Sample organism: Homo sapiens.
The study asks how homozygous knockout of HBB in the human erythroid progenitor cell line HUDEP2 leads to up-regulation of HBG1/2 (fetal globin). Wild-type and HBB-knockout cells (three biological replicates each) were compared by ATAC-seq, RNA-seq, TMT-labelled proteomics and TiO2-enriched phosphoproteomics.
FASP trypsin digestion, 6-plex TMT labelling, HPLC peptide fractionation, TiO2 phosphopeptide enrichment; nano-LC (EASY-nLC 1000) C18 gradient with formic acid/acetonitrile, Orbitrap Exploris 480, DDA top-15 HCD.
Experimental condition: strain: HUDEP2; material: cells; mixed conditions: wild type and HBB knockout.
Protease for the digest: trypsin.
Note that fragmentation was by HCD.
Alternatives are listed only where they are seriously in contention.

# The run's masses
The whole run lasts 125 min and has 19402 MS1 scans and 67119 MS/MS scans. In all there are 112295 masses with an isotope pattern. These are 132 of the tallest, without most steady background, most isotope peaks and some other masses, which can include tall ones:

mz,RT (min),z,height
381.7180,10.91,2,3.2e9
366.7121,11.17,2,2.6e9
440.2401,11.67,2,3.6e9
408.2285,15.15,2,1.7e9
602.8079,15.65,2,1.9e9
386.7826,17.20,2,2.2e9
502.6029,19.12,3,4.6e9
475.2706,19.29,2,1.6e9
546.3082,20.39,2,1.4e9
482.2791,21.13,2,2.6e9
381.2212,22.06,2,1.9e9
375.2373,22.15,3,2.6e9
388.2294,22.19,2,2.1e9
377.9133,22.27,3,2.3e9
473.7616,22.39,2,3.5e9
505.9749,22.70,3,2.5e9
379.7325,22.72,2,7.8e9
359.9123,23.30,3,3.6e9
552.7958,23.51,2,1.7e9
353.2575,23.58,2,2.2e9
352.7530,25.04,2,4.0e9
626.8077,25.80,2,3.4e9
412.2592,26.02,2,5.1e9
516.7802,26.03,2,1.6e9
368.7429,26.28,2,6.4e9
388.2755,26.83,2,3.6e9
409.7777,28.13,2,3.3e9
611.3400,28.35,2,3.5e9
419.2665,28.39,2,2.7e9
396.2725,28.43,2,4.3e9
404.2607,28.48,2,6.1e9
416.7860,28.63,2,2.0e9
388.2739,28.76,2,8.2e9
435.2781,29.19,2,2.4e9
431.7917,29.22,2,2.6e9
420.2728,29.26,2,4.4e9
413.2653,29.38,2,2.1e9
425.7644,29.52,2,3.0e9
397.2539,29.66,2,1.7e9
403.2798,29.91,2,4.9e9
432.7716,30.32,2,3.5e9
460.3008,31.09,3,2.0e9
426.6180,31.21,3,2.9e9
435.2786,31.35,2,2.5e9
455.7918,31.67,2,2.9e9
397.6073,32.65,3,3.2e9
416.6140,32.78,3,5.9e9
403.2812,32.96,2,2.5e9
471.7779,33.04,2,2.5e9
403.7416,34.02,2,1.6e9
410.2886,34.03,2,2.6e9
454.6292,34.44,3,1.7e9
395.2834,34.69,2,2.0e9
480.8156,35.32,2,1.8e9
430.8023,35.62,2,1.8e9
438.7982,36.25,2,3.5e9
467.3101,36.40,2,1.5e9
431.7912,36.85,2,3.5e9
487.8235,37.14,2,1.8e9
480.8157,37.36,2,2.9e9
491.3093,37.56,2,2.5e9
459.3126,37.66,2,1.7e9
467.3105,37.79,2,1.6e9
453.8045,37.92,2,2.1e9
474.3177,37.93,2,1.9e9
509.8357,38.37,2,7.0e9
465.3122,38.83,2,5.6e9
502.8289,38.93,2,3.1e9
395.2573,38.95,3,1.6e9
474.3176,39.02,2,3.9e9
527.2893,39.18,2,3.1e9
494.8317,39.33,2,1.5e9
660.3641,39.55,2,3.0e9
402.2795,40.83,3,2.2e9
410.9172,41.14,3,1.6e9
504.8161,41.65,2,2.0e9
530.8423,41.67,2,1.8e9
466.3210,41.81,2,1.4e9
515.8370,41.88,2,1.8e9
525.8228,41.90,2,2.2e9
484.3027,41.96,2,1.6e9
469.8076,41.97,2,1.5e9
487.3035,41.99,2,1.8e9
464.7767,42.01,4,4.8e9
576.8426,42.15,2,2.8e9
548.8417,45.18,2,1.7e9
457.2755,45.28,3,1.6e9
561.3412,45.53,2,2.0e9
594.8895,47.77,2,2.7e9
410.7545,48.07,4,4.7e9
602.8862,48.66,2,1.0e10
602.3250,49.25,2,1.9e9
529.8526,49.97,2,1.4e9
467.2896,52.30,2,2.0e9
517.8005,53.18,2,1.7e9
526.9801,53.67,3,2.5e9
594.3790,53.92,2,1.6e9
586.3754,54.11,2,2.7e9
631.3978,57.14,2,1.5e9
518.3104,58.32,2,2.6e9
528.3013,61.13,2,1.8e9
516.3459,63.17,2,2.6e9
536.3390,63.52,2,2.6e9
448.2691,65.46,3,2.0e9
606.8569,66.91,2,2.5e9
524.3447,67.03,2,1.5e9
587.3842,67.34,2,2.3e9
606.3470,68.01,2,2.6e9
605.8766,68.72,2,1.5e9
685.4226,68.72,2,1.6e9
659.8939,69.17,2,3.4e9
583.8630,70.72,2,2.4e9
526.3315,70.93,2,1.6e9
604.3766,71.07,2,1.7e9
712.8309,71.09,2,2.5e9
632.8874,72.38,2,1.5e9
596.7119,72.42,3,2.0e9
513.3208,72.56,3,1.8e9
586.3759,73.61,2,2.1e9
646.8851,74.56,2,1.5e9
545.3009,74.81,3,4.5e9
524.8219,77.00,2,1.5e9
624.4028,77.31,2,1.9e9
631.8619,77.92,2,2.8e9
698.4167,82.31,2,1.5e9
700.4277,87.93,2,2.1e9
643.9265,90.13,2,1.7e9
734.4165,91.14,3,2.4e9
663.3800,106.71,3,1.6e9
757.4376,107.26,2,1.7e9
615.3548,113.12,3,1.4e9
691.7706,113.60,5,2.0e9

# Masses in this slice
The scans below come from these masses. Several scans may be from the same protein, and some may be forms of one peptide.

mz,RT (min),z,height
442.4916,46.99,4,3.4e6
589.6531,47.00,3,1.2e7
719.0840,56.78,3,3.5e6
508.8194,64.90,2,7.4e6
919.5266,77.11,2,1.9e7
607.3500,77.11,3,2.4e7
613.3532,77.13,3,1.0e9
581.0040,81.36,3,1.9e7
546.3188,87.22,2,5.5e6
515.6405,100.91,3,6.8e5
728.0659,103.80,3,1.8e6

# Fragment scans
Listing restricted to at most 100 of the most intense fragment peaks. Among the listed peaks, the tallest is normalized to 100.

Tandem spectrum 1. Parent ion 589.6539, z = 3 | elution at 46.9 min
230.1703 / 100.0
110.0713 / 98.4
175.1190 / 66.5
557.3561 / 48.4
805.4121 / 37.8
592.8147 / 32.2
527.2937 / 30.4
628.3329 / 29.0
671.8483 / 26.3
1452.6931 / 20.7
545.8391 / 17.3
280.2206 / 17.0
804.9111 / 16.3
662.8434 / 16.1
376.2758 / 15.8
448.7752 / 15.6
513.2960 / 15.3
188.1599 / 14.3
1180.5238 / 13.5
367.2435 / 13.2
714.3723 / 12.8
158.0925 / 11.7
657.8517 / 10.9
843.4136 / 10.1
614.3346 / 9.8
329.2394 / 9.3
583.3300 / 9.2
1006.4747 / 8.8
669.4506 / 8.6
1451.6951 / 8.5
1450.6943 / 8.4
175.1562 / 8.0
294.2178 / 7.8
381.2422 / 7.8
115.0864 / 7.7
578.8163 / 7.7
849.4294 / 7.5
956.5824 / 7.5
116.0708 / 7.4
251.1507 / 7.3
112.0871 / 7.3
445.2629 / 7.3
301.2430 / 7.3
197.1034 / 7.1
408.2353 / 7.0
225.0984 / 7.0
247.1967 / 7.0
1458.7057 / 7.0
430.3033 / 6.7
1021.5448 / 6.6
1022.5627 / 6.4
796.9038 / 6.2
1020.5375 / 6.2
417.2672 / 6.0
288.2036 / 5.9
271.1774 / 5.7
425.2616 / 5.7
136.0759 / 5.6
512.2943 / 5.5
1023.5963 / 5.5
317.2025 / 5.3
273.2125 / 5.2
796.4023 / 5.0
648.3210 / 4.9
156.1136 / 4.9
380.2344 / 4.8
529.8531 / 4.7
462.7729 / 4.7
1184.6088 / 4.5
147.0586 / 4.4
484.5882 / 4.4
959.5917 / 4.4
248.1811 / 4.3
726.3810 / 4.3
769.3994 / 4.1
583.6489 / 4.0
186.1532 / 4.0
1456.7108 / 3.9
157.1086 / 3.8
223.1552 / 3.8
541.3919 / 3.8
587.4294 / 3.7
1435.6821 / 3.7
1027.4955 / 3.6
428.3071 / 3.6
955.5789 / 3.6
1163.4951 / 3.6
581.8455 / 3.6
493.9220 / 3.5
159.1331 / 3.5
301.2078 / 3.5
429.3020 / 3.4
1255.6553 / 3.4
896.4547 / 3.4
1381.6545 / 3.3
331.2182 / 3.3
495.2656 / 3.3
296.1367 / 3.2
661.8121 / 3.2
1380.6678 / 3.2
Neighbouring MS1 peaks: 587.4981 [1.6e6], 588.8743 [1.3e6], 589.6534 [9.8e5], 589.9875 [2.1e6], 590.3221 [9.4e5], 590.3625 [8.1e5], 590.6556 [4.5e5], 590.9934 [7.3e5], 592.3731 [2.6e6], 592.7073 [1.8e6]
What it could be: {"[+229.1629]-K[+229.1629]C[+71.0371]YEMASHLR": "highly likely, 90%"}
From: Profilin-1 (PFN1, P07737)
Ion assignments: 110.0713 (immonium H) | 112.0871 (immonium R-17) | 136.0759 (immonium Y) | 157.1086 (y1-18) | 158.0925 (y1-17) | 175.1190 (y1) | 230.1703 (whole tag) | 271.1774 (y2-17) | 288.2036 (y2) | 294.2178 (b1^2) | 296.1367 (int ASH) | 381.2422 (b2^2) | 408.2353 (y3-17) | 425.2616 (y3) | 462.7729 (b3^2) | 495.2656 (y4-17) | 512.2943 (y4) | 527.2937 (b4^2) | 583.3300 (y5) | 583.6489 (prec-18^3) | 587.4294 (b1) | 592.8147 (b5^2) | 628.3329 (b6^2) | 662.8434 (b7-18^2) | 671.8483 (b7^2) | 714.3723 (y6) | 843.4136 (y7) | 1006.4747 (y8) | 1163.4951 (y9-17) | 1180.5238 (y9) | 1255.6553 (b6)

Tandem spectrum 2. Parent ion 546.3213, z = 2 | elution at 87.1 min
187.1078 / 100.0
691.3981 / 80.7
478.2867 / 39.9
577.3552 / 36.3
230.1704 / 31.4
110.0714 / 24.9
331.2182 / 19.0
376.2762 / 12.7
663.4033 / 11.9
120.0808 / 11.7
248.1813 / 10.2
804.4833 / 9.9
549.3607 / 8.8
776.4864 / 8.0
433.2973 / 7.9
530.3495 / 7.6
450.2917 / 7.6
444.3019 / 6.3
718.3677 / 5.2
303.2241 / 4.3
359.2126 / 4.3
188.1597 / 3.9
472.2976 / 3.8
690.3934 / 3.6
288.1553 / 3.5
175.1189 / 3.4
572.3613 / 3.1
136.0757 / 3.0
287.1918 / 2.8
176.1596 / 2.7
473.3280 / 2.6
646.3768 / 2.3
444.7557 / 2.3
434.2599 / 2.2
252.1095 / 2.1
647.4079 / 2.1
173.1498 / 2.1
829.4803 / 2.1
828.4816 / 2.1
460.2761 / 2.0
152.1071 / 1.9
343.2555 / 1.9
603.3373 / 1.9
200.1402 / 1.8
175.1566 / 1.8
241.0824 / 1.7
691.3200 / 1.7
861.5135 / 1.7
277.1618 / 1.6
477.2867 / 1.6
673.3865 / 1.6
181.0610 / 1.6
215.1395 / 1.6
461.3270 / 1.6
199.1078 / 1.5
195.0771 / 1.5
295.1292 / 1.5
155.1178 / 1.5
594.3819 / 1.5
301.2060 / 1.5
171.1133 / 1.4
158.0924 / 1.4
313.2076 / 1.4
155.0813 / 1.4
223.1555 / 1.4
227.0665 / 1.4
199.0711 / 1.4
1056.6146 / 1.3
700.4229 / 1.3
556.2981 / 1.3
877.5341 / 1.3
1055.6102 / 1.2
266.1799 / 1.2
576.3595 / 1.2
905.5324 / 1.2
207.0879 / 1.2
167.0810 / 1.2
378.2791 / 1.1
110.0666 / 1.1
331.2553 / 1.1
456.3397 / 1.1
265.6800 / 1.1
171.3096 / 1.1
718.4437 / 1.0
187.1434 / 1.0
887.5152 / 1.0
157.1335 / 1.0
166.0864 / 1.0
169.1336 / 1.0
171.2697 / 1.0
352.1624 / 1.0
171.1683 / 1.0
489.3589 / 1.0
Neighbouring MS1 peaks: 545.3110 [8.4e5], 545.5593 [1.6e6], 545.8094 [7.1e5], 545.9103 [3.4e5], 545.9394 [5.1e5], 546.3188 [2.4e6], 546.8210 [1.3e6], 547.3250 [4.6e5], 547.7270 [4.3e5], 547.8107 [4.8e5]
What it could be: {"(+229.16)-TFVNITPA": "highly likely, 95%"}
From: Profilin-1 (PFN1, P07737)
Ion assignments: 120.0808 (immonium F) | 171.1133 (int TP-28) | 187.1078 (y2) | 187.1434 (int IT-28) | 199.1078 (int TP) | 215.1395 (int IT) | 230.1704 (whole tag) | 288.1553 (y3) | 303.2241 (a1) | 331.2182 (b1) | 450.2917 (a2) | 460.2761 (b2-18) | 478.2867 (b2) | 549.3607 (a3) | 577.3552 (b3) | 663.4033 (a4) | 673.3865 (b4-18) | 691.3981 (b4) | 776.4864 (a5) | 804.4833 (b5) | 877.5341 (a6) | 887.5152 (b6-18) | 905.5324 (b6)

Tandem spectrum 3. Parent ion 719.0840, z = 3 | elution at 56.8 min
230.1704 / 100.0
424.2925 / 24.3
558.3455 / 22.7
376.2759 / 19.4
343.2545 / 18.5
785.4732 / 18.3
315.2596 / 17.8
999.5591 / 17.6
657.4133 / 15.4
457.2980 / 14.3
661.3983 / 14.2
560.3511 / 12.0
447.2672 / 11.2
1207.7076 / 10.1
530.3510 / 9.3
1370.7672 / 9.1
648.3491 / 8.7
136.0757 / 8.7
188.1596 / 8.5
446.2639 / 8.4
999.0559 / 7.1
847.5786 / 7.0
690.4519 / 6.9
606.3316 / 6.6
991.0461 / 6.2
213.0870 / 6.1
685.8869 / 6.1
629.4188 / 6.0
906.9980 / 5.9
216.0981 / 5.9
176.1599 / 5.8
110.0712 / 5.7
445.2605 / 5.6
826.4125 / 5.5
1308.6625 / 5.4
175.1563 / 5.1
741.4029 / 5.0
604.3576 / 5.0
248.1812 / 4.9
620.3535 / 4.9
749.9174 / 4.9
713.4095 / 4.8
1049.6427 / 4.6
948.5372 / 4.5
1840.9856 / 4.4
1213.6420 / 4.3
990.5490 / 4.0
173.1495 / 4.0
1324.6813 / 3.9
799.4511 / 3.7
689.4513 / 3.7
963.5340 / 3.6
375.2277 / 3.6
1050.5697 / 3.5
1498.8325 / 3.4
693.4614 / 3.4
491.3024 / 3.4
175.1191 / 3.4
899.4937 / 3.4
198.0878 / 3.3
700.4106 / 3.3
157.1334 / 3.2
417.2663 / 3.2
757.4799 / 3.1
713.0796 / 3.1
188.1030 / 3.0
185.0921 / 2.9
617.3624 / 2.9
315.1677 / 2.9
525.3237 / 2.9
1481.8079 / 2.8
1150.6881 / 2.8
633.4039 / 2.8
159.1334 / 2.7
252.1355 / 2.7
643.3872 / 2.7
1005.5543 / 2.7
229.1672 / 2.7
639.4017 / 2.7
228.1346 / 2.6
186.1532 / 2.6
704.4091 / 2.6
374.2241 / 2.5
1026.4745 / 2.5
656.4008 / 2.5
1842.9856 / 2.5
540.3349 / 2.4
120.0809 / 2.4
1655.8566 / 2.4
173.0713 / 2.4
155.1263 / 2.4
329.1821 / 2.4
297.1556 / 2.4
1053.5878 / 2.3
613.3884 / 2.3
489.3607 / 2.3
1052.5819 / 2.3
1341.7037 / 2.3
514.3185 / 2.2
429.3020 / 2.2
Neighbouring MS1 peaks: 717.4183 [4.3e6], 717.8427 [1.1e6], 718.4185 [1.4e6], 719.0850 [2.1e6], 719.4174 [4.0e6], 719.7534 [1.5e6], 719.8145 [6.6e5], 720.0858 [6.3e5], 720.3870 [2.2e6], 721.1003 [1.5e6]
What it could be: {"(+229.16)-INTVQYGTSDNK(+229.16)K(+229.16)": "almost certain, 99%"}
From: Zinc finger-containing ubiquitin peptidase 1 (ZUP1, Q96AP4)
Ion assignments: 136.0757 (immonium Y) | 188.1030 (int NT-28) | 198.0878 (int NT-18) | 216.0981 (int NT) | 228.1346 (int VQ) | 230.1704 (whole tag) | 297.1556 (int NTV-18) | 315.1677 (int NTV) | 315.2596 (a1) | 329.1821 (int TVQ) | 343.2545 (b1) | 376.2759 (y1) | 424.2925 (y3^2) | 429.3020 (a2) | 457.2980 (b2) | 525.3237 (y5^2) | 530.3510 (a3) | 540.3349 (b3-18) | 558.3455 (b3) | 604.3576 (y7^2) | 629.4188 (a4) | 639.4017 (b4-18) | 657.4133 (b4) | 685.8869 (y8^2) | 713.0796 (prec-18^3) | 713.4095 (prec-17^3) | 741.4029 (y9-17^2) | 749.9174 (y9^2) | 757.4799 (a5) | 785.4732 (b5) | 799.4511 (y10^2) | 847.5786 (y3) | 906.9980 (y12^2) | 948.5372 (b6) | 1005.5543 (b7) | 1049.6427 (y5) | 1150.6881 (y6) | 1207.7076 (y7) | 1308.6625 (b10) | 1370.7672 (y8) | 1481.8079 (y9-17) | 1498.8325 (y9)

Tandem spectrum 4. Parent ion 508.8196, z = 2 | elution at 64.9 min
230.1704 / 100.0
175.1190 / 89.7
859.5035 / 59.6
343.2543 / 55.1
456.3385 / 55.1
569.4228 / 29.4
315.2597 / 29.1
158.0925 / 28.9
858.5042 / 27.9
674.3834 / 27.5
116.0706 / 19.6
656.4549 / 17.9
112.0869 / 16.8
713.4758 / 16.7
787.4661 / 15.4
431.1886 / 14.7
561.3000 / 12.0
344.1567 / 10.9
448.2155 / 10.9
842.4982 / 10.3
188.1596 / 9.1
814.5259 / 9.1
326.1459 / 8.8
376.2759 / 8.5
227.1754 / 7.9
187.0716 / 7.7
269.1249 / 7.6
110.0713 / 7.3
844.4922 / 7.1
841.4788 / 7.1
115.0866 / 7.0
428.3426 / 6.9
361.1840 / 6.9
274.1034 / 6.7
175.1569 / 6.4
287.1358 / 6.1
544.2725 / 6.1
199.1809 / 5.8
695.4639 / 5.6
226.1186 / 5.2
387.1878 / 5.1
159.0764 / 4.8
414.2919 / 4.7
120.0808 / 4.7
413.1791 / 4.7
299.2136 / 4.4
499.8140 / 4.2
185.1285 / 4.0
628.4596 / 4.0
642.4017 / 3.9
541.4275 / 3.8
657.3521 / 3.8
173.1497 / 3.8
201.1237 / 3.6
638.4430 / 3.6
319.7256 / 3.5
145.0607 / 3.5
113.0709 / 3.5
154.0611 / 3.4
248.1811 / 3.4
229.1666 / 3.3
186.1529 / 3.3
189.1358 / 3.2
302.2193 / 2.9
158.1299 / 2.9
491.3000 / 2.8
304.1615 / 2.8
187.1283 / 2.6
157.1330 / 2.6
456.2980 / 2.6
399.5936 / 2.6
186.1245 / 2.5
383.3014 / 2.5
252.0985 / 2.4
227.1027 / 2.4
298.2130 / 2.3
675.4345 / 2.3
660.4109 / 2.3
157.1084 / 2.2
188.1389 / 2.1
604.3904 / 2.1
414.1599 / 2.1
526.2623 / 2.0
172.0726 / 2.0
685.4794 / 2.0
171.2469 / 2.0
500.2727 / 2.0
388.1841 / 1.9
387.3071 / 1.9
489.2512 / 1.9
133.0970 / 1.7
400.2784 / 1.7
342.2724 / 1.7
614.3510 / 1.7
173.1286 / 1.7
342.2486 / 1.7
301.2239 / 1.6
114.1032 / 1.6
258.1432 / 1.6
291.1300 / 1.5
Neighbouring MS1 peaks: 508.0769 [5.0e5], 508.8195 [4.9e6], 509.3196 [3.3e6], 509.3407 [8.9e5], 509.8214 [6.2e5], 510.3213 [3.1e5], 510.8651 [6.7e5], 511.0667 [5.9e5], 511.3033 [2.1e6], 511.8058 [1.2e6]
What it could be: {"(+229.16)-LLLSGER": "almost certain, 99%"}
From: ATPase family AAA domain-containing protein 2B (ATAD2B, Q9ULI0) (or a close relative)
Ion assignments: 112.0869 (immonium R-17) | 145.0607 (int SG) | 157.1084 (y1-18) | 158.0925 (y1-17) | 159.0764 (int GE-28) | 173.1286 (int LS-28) | 175.1190 (y1) | 187.0716 (int GE) | 199.1809 (int LL-28) | 201.1237 (int LS) | 227.1754 (int LL) | 230.1704 (whole tag) | 258.1432 (int LSG) | 274.1034 (int SGE) | 287.1358 (y2-17) | 304.1615 (y2) | 315.2597 (a1) | 343.2543 (b1) | 344.1567 (y3-17) | 361.1840 (y3) | 387.1878 (int LSGE) | 428.3426 (a2) | 431.1886 (y4-17) | 448.2155 (y4) | 456.3385 (b2) | 499.8140 (prec-18^2) | 541.4275 (a3) | 544.2725 (y5-17) | 561.3000 (y5) | 569.4228 (b3) | 628.4596 (a4) | 638.4430 (b4-18) | 656.4549 (b4) | 657.3521 (y6-17) | 674.3834 (y6) | 685.4794 (a5) | 695.4639 (b5-18) | 713.4758 (b5)

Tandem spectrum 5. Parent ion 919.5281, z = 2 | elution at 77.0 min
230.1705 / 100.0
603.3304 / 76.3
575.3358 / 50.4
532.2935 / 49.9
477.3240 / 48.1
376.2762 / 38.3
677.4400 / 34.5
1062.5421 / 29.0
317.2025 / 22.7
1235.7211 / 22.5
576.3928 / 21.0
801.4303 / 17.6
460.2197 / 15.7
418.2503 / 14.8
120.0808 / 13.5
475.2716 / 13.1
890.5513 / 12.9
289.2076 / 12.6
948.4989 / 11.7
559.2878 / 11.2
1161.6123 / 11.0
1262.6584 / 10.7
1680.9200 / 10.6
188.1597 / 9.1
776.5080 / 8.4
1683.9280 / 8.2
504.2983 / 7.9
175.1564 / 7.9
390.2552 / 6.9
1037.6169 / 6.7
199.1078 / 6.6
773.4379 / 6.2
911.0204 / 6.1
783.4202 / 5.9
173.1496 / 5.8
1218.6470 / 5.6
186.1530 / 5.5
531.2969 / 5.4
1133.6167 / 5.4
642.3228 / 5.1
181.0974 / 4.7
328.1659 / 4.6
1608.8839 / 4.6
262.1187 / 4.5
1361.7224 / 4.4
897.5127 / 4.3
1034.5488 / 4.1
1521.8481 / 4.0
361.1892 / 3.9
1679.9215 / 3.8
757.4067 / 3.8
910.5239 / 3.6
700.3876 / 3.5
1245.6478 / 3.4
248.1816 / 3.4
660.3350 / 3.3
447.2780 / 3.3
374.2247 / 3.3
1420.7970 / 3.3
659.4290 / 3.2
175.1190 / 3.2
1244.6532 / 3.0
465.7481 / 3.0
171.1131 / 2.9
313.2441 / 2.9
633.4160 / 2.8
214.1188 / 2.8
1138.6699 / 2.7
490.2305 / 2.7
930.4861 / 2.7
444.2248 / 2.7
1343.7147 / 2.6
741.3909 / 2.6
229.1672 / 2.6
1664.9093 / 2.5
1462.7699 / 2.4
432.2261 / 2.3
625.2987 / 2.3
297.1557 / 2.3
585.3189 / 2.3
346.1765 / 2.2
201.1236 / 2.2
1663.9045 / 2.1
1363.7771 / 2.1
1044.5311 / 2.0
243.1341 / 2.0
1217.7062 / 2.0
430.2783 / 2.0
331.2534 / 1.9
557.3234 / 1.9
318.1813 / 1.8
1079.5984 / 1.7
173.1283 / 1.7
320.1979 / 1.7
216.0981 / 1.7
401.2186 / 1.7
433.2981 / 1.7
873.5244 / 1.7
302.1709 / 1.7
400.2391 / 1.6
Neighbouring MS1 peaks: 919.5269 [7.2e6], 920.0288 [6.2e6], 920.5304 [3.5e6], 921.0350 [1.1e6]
What it could be: {"(+229.16)-STGGAPTFNVTVTK(+229.16)": "almost certain, 99%"}
From: Profilin-1 (PFN1, P07737)
Ion assignments: 120.0808 (immonium F) | 171.1131 (int PT-28) | 173.1283 (int VT-28) | 181.0974 (int PT-18) | 199.1078 (int PT) | 201.1236 (int VT) | 214.1188 (int NV) | 216.0981 (int TGG) | 230.1705 (whole tag) | 262.1187 (int FN) | 289.2076 (a1) | 302.1709 (int TVT) | 317.2025 (b1) | 328.1659 (int PTF-18) | 346.1765 (int PTF) | 361.1892 (int FNV) | 376.2762 (y1) | 390.2552 (a2) | 400.2391 (b2-18) | 418.2503 (b2) | 447.2780 (a3) | 460.2197 (int PTFN) | 475.2716 (b3) | 477.3240 (y2) | 504.2983 (a4) | 532.2935 (b4) | 559.2878 (int PTFNV) | 575.3358 (a5) | 576.3928 (y3) | 585.3189 (b5-18) | 603.3304 (b5) | 659.4290 (y4-18) | 660.3350 (int PTFNVT) | 677.4400 (y4) | 700.3876 (b6) | 773.4379 (a7) | 776.5080 (y5) | 783.4202 (b7-18) | 801.4303 (b7) | 873.5244 (y6-17) | 890.5513 (y6) | 910.5239 (prec-18^2) | 911.0204 (prec-17^2) | 930.4861 (b8-18) | 948.4989 (b8) | 1034.5488 (a9) | 1037.6169 (y7) | 1044.5311 (b9-18) | 1062.5421 (b9) | 1133.6167 (a10) | 1138.6699 (y8) | 1161.6123 (b10) | 1217.7062 (y9-18) | 1235.7211 (y9) | 1244.6532 (b11-18) | 1245.6478 (b11-18 iso1) | 1262.6584 (b11) | 1343.7147 (b12-18) | 1361.7224 (b12) | 1363.7771 (y11) | 1420.7970 (y12) | 1462.7699 (b13) | 1521.8481 (y13)

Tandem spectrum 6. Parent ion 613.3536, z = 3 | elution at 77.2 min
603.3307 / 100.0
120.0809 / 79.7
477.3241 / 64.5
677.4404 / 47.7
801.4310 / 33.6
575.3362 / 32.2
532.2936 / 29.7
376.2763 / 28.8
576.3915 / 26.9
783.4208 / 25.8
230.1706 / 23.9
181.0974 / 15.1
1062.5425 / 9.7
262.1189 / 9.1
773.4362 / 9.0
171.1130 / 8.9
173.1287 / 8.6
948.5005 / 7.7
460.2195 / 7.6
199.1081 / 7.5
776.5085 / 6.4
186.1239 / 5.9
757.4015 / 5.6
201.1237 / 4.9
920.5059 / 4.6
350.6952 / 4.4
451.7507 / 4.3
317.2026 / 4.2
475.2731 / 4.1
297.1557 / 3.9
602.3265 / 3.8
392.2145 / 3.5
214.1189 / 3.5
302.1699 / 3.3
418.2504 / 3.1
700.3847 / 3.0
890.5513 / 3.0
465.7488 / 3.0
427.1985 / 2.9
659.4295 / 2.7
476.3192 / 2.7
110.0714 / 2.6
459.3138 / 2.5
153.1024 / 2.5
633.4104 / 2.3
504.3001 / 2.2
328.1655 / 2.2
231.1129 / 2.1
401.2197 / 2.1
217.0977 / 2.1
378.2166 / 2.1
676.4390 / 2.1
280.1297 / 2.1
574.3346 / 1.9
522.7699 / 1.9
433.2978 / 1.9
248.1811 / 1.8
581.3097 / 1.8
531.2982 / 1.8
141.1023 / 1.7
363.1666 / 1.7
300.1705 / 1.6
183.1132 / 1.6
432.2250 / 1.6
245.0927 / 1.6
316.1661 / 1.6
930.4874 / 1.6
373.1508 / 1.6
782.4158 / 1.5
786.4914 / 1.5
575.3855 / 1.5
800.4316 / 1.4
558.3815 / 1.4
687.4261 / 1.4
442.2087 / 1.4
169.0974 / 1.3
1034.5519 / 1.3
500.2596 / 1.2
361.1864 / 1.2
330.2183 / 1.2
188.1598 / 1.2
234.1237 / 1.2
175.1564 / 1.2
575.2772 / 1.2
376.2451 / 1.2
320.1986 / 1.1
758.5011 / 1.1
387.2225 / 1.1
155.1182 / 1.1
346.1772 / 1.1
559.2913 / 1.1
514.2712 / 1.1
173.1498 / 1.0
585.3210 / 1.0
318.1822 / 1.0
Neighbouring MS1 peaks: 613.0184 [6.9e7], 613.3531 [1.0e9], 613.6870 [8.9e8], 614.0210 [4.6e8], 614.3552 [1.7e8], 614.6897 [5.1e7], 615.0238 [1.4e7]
Same neutral mass as scan 5, at another charge and at about the same time. The peaks in common include that scan's b8, b9, y1, y2, y3, y4, y5 and y6.
What it could be: {"(+229.16)-STGGAPTFNVTVTK(+229.16)": "almost certain, 99%"}
From: Profilin-1 (PFN1, P07737)
Ion assignments: 120.0809 (immonium F) | 141.1023 (int AP-28) | 169.0974 (int AP) | 171.1130 (int PT-28) | 173.1287 (int VT-28) | 181.0974 (int PT-18) | 183.1132 (int VT-18) | 186.1239 (int NV-28) | 199.1081 (int PT) | 201.1237 (int VT) | 214.1189 (int NV) | 230.1706 (whole tag) | 234.1237 (int FN-28) | 262.1189 (int FN) | 302.1699 (int TVT) | 317.2026 (b1) | 328.1655 (int PTF-18) | 330.2183 (y4-18^2) | 346.1772 (int PTF) | 361.1864 (int FNV) | 363.1666 (int TFN) | 376.2763 (y1) | 418.2504 (b2) | 459.3138 (y2-18) | 460.2195 (int PTFN) | 475.2731 (b3) | 477.3241 (y2) | 504.3001 (a4) | 532.2936 (b4) | 558.3815 (y3-18) | 559.2913 (int PTFNV) | 575.3362 (a5) | 576.3915 (y3) | 585.3210 (b5-18) | 603.3307 (b5) | 659.4295 (y4-18) | 677.4404 (y4) | 700.3847 (b6) | 758.5011 (y5-18) | 773.4362 (a7) | 776.5085 (y5) | 783.4208 (b7-18) | 801.4310 (b7) | 890.5513 (y6) | 920.5059 (a8) | 930.4874 (b8-18) | 948.5005 (b8) | 1034.5519 (a9) | 1062.5425 (b9)

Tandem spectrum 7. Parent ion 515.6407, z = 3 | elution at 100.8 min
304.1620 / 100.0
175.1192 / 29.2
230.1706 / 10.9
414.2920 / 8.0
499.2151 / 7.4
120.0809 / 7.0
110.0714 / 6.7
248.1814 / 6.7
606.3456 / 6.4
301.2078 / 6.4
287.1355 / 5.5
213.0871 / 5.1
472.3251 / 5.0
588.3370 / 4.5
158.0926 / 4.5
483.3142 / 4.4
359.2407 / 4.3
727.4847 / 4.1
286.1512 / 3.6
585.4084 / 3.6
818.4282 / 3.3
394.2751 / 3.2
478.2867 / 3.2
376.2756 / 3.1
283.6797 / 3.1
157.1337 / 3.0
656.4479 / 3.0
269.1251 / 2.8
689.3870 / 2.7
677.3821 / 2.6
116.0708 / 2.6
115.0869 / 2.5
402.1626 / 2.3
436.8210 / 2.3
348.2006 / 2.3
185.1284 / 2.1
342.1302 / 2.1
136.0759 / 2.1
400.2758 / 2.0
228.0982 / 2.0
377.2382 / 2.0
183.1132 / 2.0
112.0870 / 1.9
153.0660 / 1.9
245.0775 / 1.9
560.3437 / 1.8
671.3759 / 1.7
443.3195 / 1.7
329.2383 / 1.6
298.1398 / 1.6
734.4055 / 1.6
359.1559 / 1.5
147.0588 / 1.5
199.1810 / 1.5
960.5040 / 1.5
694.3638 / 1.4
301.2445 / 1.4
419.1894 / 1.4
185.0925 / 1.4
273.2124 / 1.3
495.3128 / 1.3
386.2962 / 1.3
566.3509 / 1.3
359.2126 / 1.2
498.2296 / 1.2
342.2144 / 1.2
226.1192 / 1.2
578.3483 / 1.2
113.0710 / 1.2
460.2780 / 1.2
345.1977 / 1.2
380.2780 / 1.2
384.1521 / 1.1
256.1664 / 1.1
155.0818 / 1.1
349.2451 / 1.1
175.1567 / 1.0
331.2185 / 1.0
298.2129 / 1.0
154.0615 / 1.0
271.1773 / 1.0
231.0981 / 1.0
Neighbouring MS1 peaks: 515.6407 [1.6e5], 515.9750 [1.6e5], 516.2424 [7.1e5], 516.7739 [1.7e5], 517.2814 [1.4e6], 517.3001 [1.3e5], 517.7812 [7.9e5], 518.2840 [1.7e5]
What it could be: {"[+229.1629]-ALC[+71.0371]TEAALIALR": "highly likely, 90%"}
From: ATPase family AAA domain-containing protein 2B (ATAD2B, Q9ULI0)
Ion assignments: 112.0870 (immonium R-17) | 158.0926 (y1-17) | 175.1192 (y1) | 230.1706 (whole tag) | 256.1664 (int AAL) | 271.1773 (y2-17) | 273.2124 (a1) | 298.2129 (int ALI) | 301.2078 (b1) | 342.2144 (y3-17) | 359.2407 (y3) | 386.2962 (a2) | 414.2920 (b2) | 472.3251 (y4) | 560.3437 (a3) | 585.4084 (y5) | 588.3370 (b3) | 656.4479 (y6) | 671.3759 (b4-18) | 689.3870 (b4) | 727.4847 (y7) | 818.4282 (b5) | 960.5040 (b7)

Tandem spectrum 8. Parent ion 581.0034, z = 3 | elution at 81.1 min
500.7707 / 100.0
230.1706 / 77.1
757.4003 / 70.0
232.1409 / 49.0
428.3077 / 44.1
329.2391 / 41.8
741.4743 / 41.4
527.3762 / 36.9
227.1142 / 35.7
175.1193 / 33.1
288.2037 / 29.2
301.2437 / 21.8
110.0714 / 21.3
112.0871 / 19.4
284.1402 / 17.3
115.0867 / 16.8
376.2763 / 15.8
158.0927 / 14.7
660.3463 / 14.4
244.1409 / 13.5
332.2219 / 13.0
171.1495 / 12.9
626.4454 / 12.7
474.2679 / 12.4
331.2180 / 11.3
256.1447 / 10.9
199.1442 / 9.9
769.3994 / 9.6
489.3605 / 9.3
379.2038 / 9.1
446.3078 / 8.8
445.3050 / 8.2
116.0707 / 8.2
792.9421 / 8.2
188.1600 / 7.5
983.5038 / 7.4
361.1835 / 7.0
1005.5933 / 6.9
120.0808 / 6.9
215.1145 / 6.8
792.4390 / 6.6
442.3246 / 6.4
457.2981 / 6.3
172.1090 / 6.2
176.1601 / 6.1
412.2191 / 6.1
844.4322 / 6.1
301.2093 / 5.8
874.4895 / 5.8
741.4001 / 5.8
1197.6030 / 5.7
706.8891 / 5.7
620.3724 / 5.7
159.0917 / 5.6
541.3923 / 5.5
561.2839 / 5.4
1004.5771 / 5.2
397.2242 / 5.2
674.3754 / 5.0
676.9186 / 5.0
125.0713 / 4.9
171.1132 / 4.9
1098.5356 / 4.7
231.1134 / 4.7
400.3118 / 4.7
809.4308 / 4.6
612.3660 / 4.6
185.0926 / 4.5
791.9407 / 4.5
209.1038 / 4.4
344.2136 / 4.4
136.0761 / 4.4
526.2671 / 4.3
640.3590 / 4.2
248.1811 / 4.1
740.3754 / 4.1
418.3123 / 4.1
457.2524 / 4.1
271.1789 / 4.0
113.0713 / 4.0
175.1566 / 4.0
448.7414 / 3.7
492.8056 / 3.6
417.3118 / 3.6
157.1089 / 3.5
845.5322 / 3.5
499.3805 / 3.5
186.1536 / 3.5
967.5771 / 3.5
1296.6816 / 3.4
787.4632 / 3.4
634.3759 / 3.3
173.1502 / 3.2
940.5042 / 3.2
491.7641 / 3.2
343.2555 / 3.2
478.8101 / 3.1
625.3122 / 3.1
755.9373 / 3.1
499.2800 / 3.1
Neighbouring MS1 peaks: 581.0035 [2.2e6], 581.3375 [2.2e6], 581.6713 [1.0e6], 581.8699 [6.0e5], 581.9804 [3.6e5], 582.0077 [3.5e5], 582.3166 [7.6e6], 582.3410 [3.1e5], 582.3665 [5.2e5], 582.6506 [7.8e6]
What it could be: {"(+229.16)-VVVVDSRPWLEGR": "almost certain, 99%"}
From: Translation initiation factor eIF2B subunit delta (EIF2B4, Q9UI10)
Ion assignments: 112.0871 (immonium R-17) | 157.1089 (y1-18) | 158.0927 (y1-17) | 159.0917 (immonium W) | 171.1495 (int VV-28) | 175.1193 (y1) | 199.1442 (int VV) | 215.1145 (y2-17) | 230.1706 (whole tag) | 232.1409 (y2) | 244.1409 (int SR) | 256.1447 (int PW-28) | 284.1402 (int PW) | 301.2437 (a1) | 329.2391 (b1) | 361.1835 (y3) | 379.2038 (y6^2) | 397.2242 (int PWL) | 400.3118 (a2) | 428.3077 (b2) | 448.7414 (y7-17^2) | 457.2524 (y7^2) | 474.2679 (y4) | 491.7641 (y8-18^2) | 492.8056 (b7^2) | 499.3805 (a3) | 500.7707 (y8^2) | 526.2671 (int PWLE) | 527.3762 (b3) | 626.4454 (b4) | 634.3759 (b9^2) | 660.3463 (y5) | 706.8891 (y12^2) | 740.3754 (y6-17) | 741.4743 (b5) | 757.4003 (y6) | 967.5771 (b7-17) | 983.5038 (y8-17) | 1098.5356 (y9-17) | 1197.6030 (y10-17) | 1296.6816 (y11-17)

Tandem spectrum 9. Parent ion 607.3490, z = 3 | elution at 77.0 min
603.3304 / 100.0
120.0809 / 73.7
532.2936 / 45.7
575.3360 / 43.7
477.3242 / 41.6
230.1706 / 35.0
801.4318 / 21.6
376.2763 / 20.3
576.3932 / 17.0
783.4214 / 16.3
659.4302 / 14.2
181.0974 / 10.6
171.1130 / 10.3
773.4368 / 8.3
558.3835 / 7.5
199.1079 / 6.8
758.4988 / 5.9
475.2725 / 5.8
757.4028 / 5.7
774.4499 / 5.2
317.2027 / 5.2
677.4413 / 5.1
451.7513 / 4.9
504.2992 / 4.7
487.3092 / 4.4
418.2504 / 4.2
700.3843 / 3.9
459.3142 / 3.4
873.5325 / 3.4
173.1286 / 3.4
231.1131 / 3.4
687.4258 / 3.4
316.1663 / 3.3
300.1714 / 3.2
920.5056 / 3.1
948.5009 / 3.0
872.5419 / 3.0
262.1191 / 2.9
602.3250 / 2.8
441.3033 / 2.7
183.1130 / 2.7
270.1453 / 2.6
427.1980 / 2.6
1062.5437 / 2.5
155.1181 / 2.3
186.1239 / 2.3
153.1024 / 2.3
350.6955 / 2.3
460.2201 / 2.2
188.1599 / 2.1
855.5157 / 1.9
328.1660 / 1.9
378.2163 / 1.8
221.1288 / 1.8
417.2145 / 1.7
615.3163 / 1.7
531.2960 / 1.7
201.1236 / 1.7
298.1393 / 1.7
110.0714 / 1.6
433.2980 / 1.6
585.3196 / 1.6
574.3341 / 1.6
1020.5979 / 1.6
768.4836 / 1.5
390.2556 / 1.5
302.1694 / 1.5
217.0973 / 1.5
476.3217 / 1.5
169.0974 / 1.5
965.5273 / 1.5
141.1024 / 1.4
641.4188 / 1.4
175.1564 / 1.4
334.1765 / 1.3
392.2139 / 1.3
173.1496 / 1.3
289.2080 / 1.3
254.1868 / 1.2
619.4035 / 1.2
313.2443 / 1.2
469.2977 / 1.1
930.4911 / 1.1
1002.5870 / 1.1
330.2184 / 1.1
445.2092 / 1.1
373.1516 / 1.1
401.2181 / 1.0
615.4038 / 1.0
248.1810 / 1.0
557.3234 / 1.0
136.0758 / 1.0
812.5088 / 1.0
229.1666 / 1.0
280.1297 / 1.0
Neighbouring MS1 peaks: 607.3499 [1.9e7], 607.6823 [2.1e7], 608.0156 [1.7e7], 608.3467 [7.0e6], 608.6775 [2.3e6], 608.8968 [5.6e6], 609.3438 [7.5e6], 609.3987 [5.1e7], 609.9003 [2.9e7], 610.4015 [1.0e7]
Against scan 6, the neutral mass is about 18.01 Da lighter. Recurring here: scan 6's b5, b6, b7, b8, b9, y1, y2 and y3. Moved by the same mass: that scan's y4 to 659.4302, y5 to 758.4988, y6 to 872.5419.
What it could be: {"(+229.16)-STGGAPTFNVT(-18.01)VTK(+229.16)": "highly likely, 90%"}
From: Profilin-1 (PFN1, P07737)
Ion assignments: 120.0809 (immonium F) | 141.1024 (int AP-28) | 155.1181 (int VT(-18.01)-28) | 169.0974 (int AP) | 171.1130 (int PT-28) | 173.1286 (int VT-28) | 181.0974 (int PT-18) | 183.1130 (int VT(-18.01)) | 199.1079 (int PT) | 201.1236 (int VT) | 230.1706 (whole tag) | 262.1191 (int FN) | 270.1453 (int APT) | 289.2080 (a1) | 317.2027 (b1) | 330.2184 (y4^2) | 376.2763 (y1) | 390.2556 (a2) | 417.2145 (int APTF) | 418.2504 (b2) | 459.3142 (y2-18) | 460.2201 (int PTFN) | 475.2725 (b3) | 477.3242 (y2) | 504.2992 (a4) | 532.2936 (b4) | 558.3835 (y3-18) | 575.3360 (a5) | 576.3932 (y3) | 585.3196 (b5-18) | 603.3304 (b5) | 641.4188 (y4-18) | 659.4302 (y4) | 700.3843 (b6) | 758.4988 (y5) | 773.4368 (a7) | 783.4214 (b7-18) | 801.4318 (b7) | 855.5157 (y6-17) | 872.5419 (y6) | 920.5056 (a8) | 930.4911 (b8-18) | 948.5009 (b8) | 1002.5870 (y7-17) | 1062.5437 (b9)

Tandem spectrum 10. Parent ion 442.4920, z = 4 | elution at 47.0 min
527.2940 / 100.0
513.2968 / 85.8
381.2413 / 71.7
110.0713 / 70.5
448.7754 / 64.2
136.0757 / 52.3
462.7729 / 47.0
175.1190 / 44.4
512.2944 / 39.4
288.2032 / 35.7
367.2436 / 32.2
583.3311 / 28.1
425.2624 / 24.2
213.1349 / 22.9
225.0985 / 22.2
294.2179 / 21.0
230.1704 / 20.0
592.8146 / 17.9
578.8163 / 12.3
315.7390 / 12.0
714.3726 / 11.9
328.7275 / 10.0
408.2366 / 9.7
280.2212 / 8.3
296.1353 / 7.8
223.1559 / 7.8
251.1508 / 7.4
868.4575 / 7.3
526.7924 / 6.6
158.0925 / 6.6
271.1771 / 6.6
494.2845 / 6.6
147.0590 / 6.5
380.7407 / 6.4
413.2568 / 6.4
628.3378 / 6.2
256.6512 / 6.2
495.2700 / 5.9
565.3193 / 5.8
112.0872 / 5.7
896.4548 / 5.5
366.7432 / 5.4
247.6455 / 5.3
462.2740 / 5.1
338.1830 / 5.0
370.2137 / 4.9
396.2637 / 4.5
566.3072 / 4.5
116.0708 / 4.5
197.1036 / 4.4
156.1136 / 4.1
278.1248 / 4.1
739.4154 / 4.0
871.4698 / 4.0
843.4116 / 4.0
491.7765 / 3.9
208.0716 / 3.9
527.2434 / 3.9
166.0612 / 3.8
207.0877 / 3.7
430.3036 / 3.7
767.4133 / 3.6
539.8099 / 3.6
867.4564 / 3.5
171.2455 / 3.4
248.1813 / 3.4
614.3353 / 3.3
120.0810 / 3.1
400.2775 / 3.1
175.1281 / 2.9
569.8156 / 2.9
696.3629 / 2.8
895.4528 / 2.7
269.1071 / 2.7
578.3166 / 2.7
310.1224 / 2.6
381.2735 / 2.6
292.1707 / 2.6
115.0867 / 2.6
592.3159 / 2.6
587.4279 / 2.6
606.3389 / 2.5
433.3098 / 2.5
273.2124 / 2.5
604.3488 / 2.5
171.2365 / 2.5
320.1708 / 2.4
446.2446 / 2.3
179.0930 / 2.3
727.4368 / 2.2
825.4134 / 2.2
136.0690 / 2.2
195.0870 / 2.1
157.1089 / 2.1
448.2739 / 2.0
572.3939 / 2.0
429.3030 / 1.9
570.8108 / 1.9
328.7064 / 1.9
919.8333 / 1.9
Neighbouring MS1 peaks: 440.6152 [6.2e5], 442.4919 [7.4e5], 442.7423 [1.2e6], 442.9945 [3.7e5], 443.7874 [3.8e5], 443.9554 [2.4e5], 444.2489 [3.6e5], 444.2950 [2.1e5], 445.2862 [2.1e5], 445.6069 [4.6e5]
Same neutral mass as scan 1, in a different charge state and at about the same time. Shared peaks include that scan's b6^2, y1, y2, y3, y4, y5, y6 and y7.
What it could be: {"[+229.1629]-K[+229.1629]C[+71.0371]YEMASHLR": "highly likely, 90%"}
From: Profilin-1 (PFN1, P07737)
Ion assignments: 110.0713 (immonium H) | 112.0872 (immonium R-17) | 136.0757 (immonium Y) | 157.1089 (y1-18) | 158.0925 (y1-17) | 175.1190 (y1) | 197.1036 (int SH-28) | 207.0877 (int SH-18) | 213.1349 (y3^2) | 223.1559 (int HL-28) | 225.0985 (int SH) | 230.1704 (whole tag) | 247.6455 (y4-18^2) | 251.1508 (int HL) | 256.6512 (y4^2) | 271.1771 (y2-17) | 278.1248 (int ASH-18) | 288.2032 (y2) | 292.1707 (y5^2) | 294.2179 (b1^2) | 296.1353 (int ASH) | 320.1708 (int SHL-18) | 338.1830 (int SHL) | 381.2413 (b2^2) | 408.2366 (y3-17) | 425.2624 (y3) | 462.7729 (b3^2) | 494.2845 (y4-18) | 495.2700 (y4-17) | 512.2944 (y4) | 527.2940 (b4^2) | 565.3193 (y5-18) | 566.3072 (y5-17) | 583.3311 (y5) | 587.4279 (b1) | 592.8146 (b5^2) | 628.3378 (b6^2) | 696.3629 (y6-18) | 714.3726 (y6) | 843.4116 (y7)

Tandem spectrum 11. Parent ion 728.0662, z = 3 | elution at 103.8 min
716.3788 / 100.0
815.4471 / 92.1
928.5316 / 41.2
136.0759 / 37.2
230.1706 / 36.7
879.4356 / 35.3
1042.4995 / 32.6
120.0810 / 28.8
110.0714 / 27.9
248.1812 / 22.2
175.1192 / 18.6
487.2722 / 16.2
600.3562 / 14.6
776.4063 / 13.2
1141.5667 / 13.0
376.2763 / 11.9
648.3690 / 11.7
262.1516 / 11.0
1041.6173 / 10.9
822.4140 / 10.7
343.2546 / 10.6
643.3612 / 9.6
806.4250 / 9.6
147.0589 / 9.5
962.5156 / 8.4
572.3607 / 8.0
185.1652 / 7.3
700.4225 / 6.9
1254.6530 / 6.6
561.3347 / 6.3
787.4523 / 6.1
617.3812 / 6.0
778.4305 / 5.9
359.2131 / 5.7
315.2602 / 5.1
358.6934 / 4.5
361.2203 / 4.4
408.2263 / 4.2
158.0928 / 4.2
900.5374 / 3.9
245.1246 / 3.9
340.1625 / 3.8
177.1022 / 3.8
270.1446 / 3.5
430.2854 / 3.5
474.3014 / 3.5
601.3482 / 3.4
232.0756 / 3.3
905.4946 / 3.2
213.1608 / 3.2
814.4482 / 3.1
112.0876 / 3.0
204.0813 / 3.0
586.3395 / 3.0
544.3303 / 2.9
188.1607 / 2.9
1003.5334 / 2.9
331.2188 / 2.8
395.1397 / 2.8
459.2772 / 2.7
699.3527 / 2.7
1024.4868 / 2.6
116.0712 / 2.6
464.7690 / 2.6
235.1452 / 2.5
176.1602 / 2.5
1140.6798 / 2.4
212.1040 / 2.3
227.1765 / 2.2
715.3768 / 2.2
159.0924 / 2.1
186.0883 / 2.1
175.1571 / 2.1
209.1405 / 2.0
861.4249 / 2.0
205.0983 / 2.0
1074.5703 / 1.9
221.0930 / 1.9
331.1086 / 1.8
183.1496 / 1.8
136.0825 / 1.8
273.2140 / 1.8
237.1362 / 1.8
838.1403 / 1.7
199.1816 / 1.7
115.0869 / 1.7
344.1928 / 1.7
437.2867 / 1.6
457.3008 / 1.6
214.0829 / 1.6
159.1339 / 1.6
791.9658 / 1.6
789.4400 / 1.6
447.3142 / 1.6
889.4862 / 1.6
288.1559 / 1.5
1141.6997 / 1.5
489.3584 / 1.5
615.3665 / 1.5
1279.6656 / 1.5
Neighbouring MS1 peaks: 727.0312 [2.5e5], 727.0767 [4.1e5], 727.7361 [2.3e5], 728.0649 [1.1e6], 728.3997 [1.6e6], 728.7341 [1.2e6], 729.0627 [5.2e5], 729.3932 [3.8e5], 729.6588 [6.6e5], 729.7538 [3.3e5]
What it could be: {"[+229.1629]-ISNGDVILVYGC[+71.0371]SSLVSR": "highly likely, 90%"}
From: Translation initiation factor eIF2B subunit delta (EIF2B4, Q9UI10)
Ion assignments: 112.0876 (immonium R-17) | 136.0759 (immonium Y) | 158.0928 (y1-17) | 175.1192 (y1) | 185.1652 (int VI-28) | 199.1816 (int IL-28) | 204.0813 (int GC[+71.0371]-28) | 213.1608 (int VI) | 221.0930 (int YG) | 227.1765 (int IL) | 230.1706 (whole tag) | 232.0756 (int GC[+71.0371]) | 245.1246 (y2-17) | 262.1516 (y2) | 270.1446 (int SSL-18) | 288.1559 (int SSL) | 315.2602 (a1) | 343.2546 (b1) | 344.1928 (y3-17) | 361.2203 (y3) | 395.1397 (int YGC[+71.0371]) | 430.2854 (b2) | 474.3014 (y4) | 544.3303 (b3) | 561.3347 (y5) | 601.3482 (b4) | 648.3690 (y6) | 699.3527 (b5-17) | 716.3788 (b5) | 787.4523 (a6) | 815.4471 (b6) | 822.4140 (y7) | 861.4249 (y8-18) | 879.4356 (y8) | 900.5374 (a7) | 928.5316 (b7) | 1024.4868 (y9-18) | 1041.6173 (b8) | 1042.4995 (y9) | 1140.6798 (b9) | 1141.5667 (y10) | 1254.6530 (y11)

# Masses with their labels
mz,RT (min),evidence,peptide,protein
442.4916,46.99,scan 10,[+229.1629]-K[+229.1629]C[+71.0371]YEMASHLR,PFN1
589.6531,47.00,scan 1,[+229.1629]-K[+229.1629]C[+71.0371]YEMASHLR,PFN1
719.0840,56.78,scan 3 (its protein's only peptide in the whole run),(+229.16)-INTVQYGTSDNK(+229.16)K(+229.16),ZUP1 (rests on one peptide)
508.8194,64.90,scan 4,(+229.16)-LLLSGER,ATAD2B (or a close relative)
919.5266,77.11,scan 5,(+229.16)-STGGAPTFNVTVTK(+229.16),PFN1
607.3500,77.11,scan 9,(+229.16)-STGGAPTFNVT(-18.01)VTK(+229.16),PFN1
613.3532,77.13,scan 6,(+229.16)-STGGAPTFNVTVTK(+229.16),PFN1
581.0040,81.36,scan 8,(+229.16)-VVVVDSRPWLEGR,EIF2B4
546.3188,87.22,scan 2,(+229.16)-TFVNITPA,PFN1
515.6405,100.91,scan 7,[+229.1629]-ALC[+71.0371]TEAALIALR,ATAD2B
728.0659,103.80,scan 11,[+229.1629]-ISNGDVILVYGC[+71.0371]SSLVSR,EIF2B4

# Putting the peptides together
- Scans 1, 2, 5, 6, 9 and 10: 3 peptides of Profilin-1 (PFN1, P07737). These scans cover residues 39-46, 92-105 and 127-136 of its 140 residues.
- Scans 4 and 7: 2 peptides of ATPase family AAA domain-containing protein 2B (ATAD2B, Q9ULI0). These scans cover residues 615-626 and 769-775 of its 1458 residues. 1 of the peptides could also come from a close relative.
- Scans 8 and 11: 2 peptides of Translation initiation factor eIF2B subunit delta (EIF2B4, Q9UI10). These scans cover residues 327-344 and 358-370 of its 523 residues.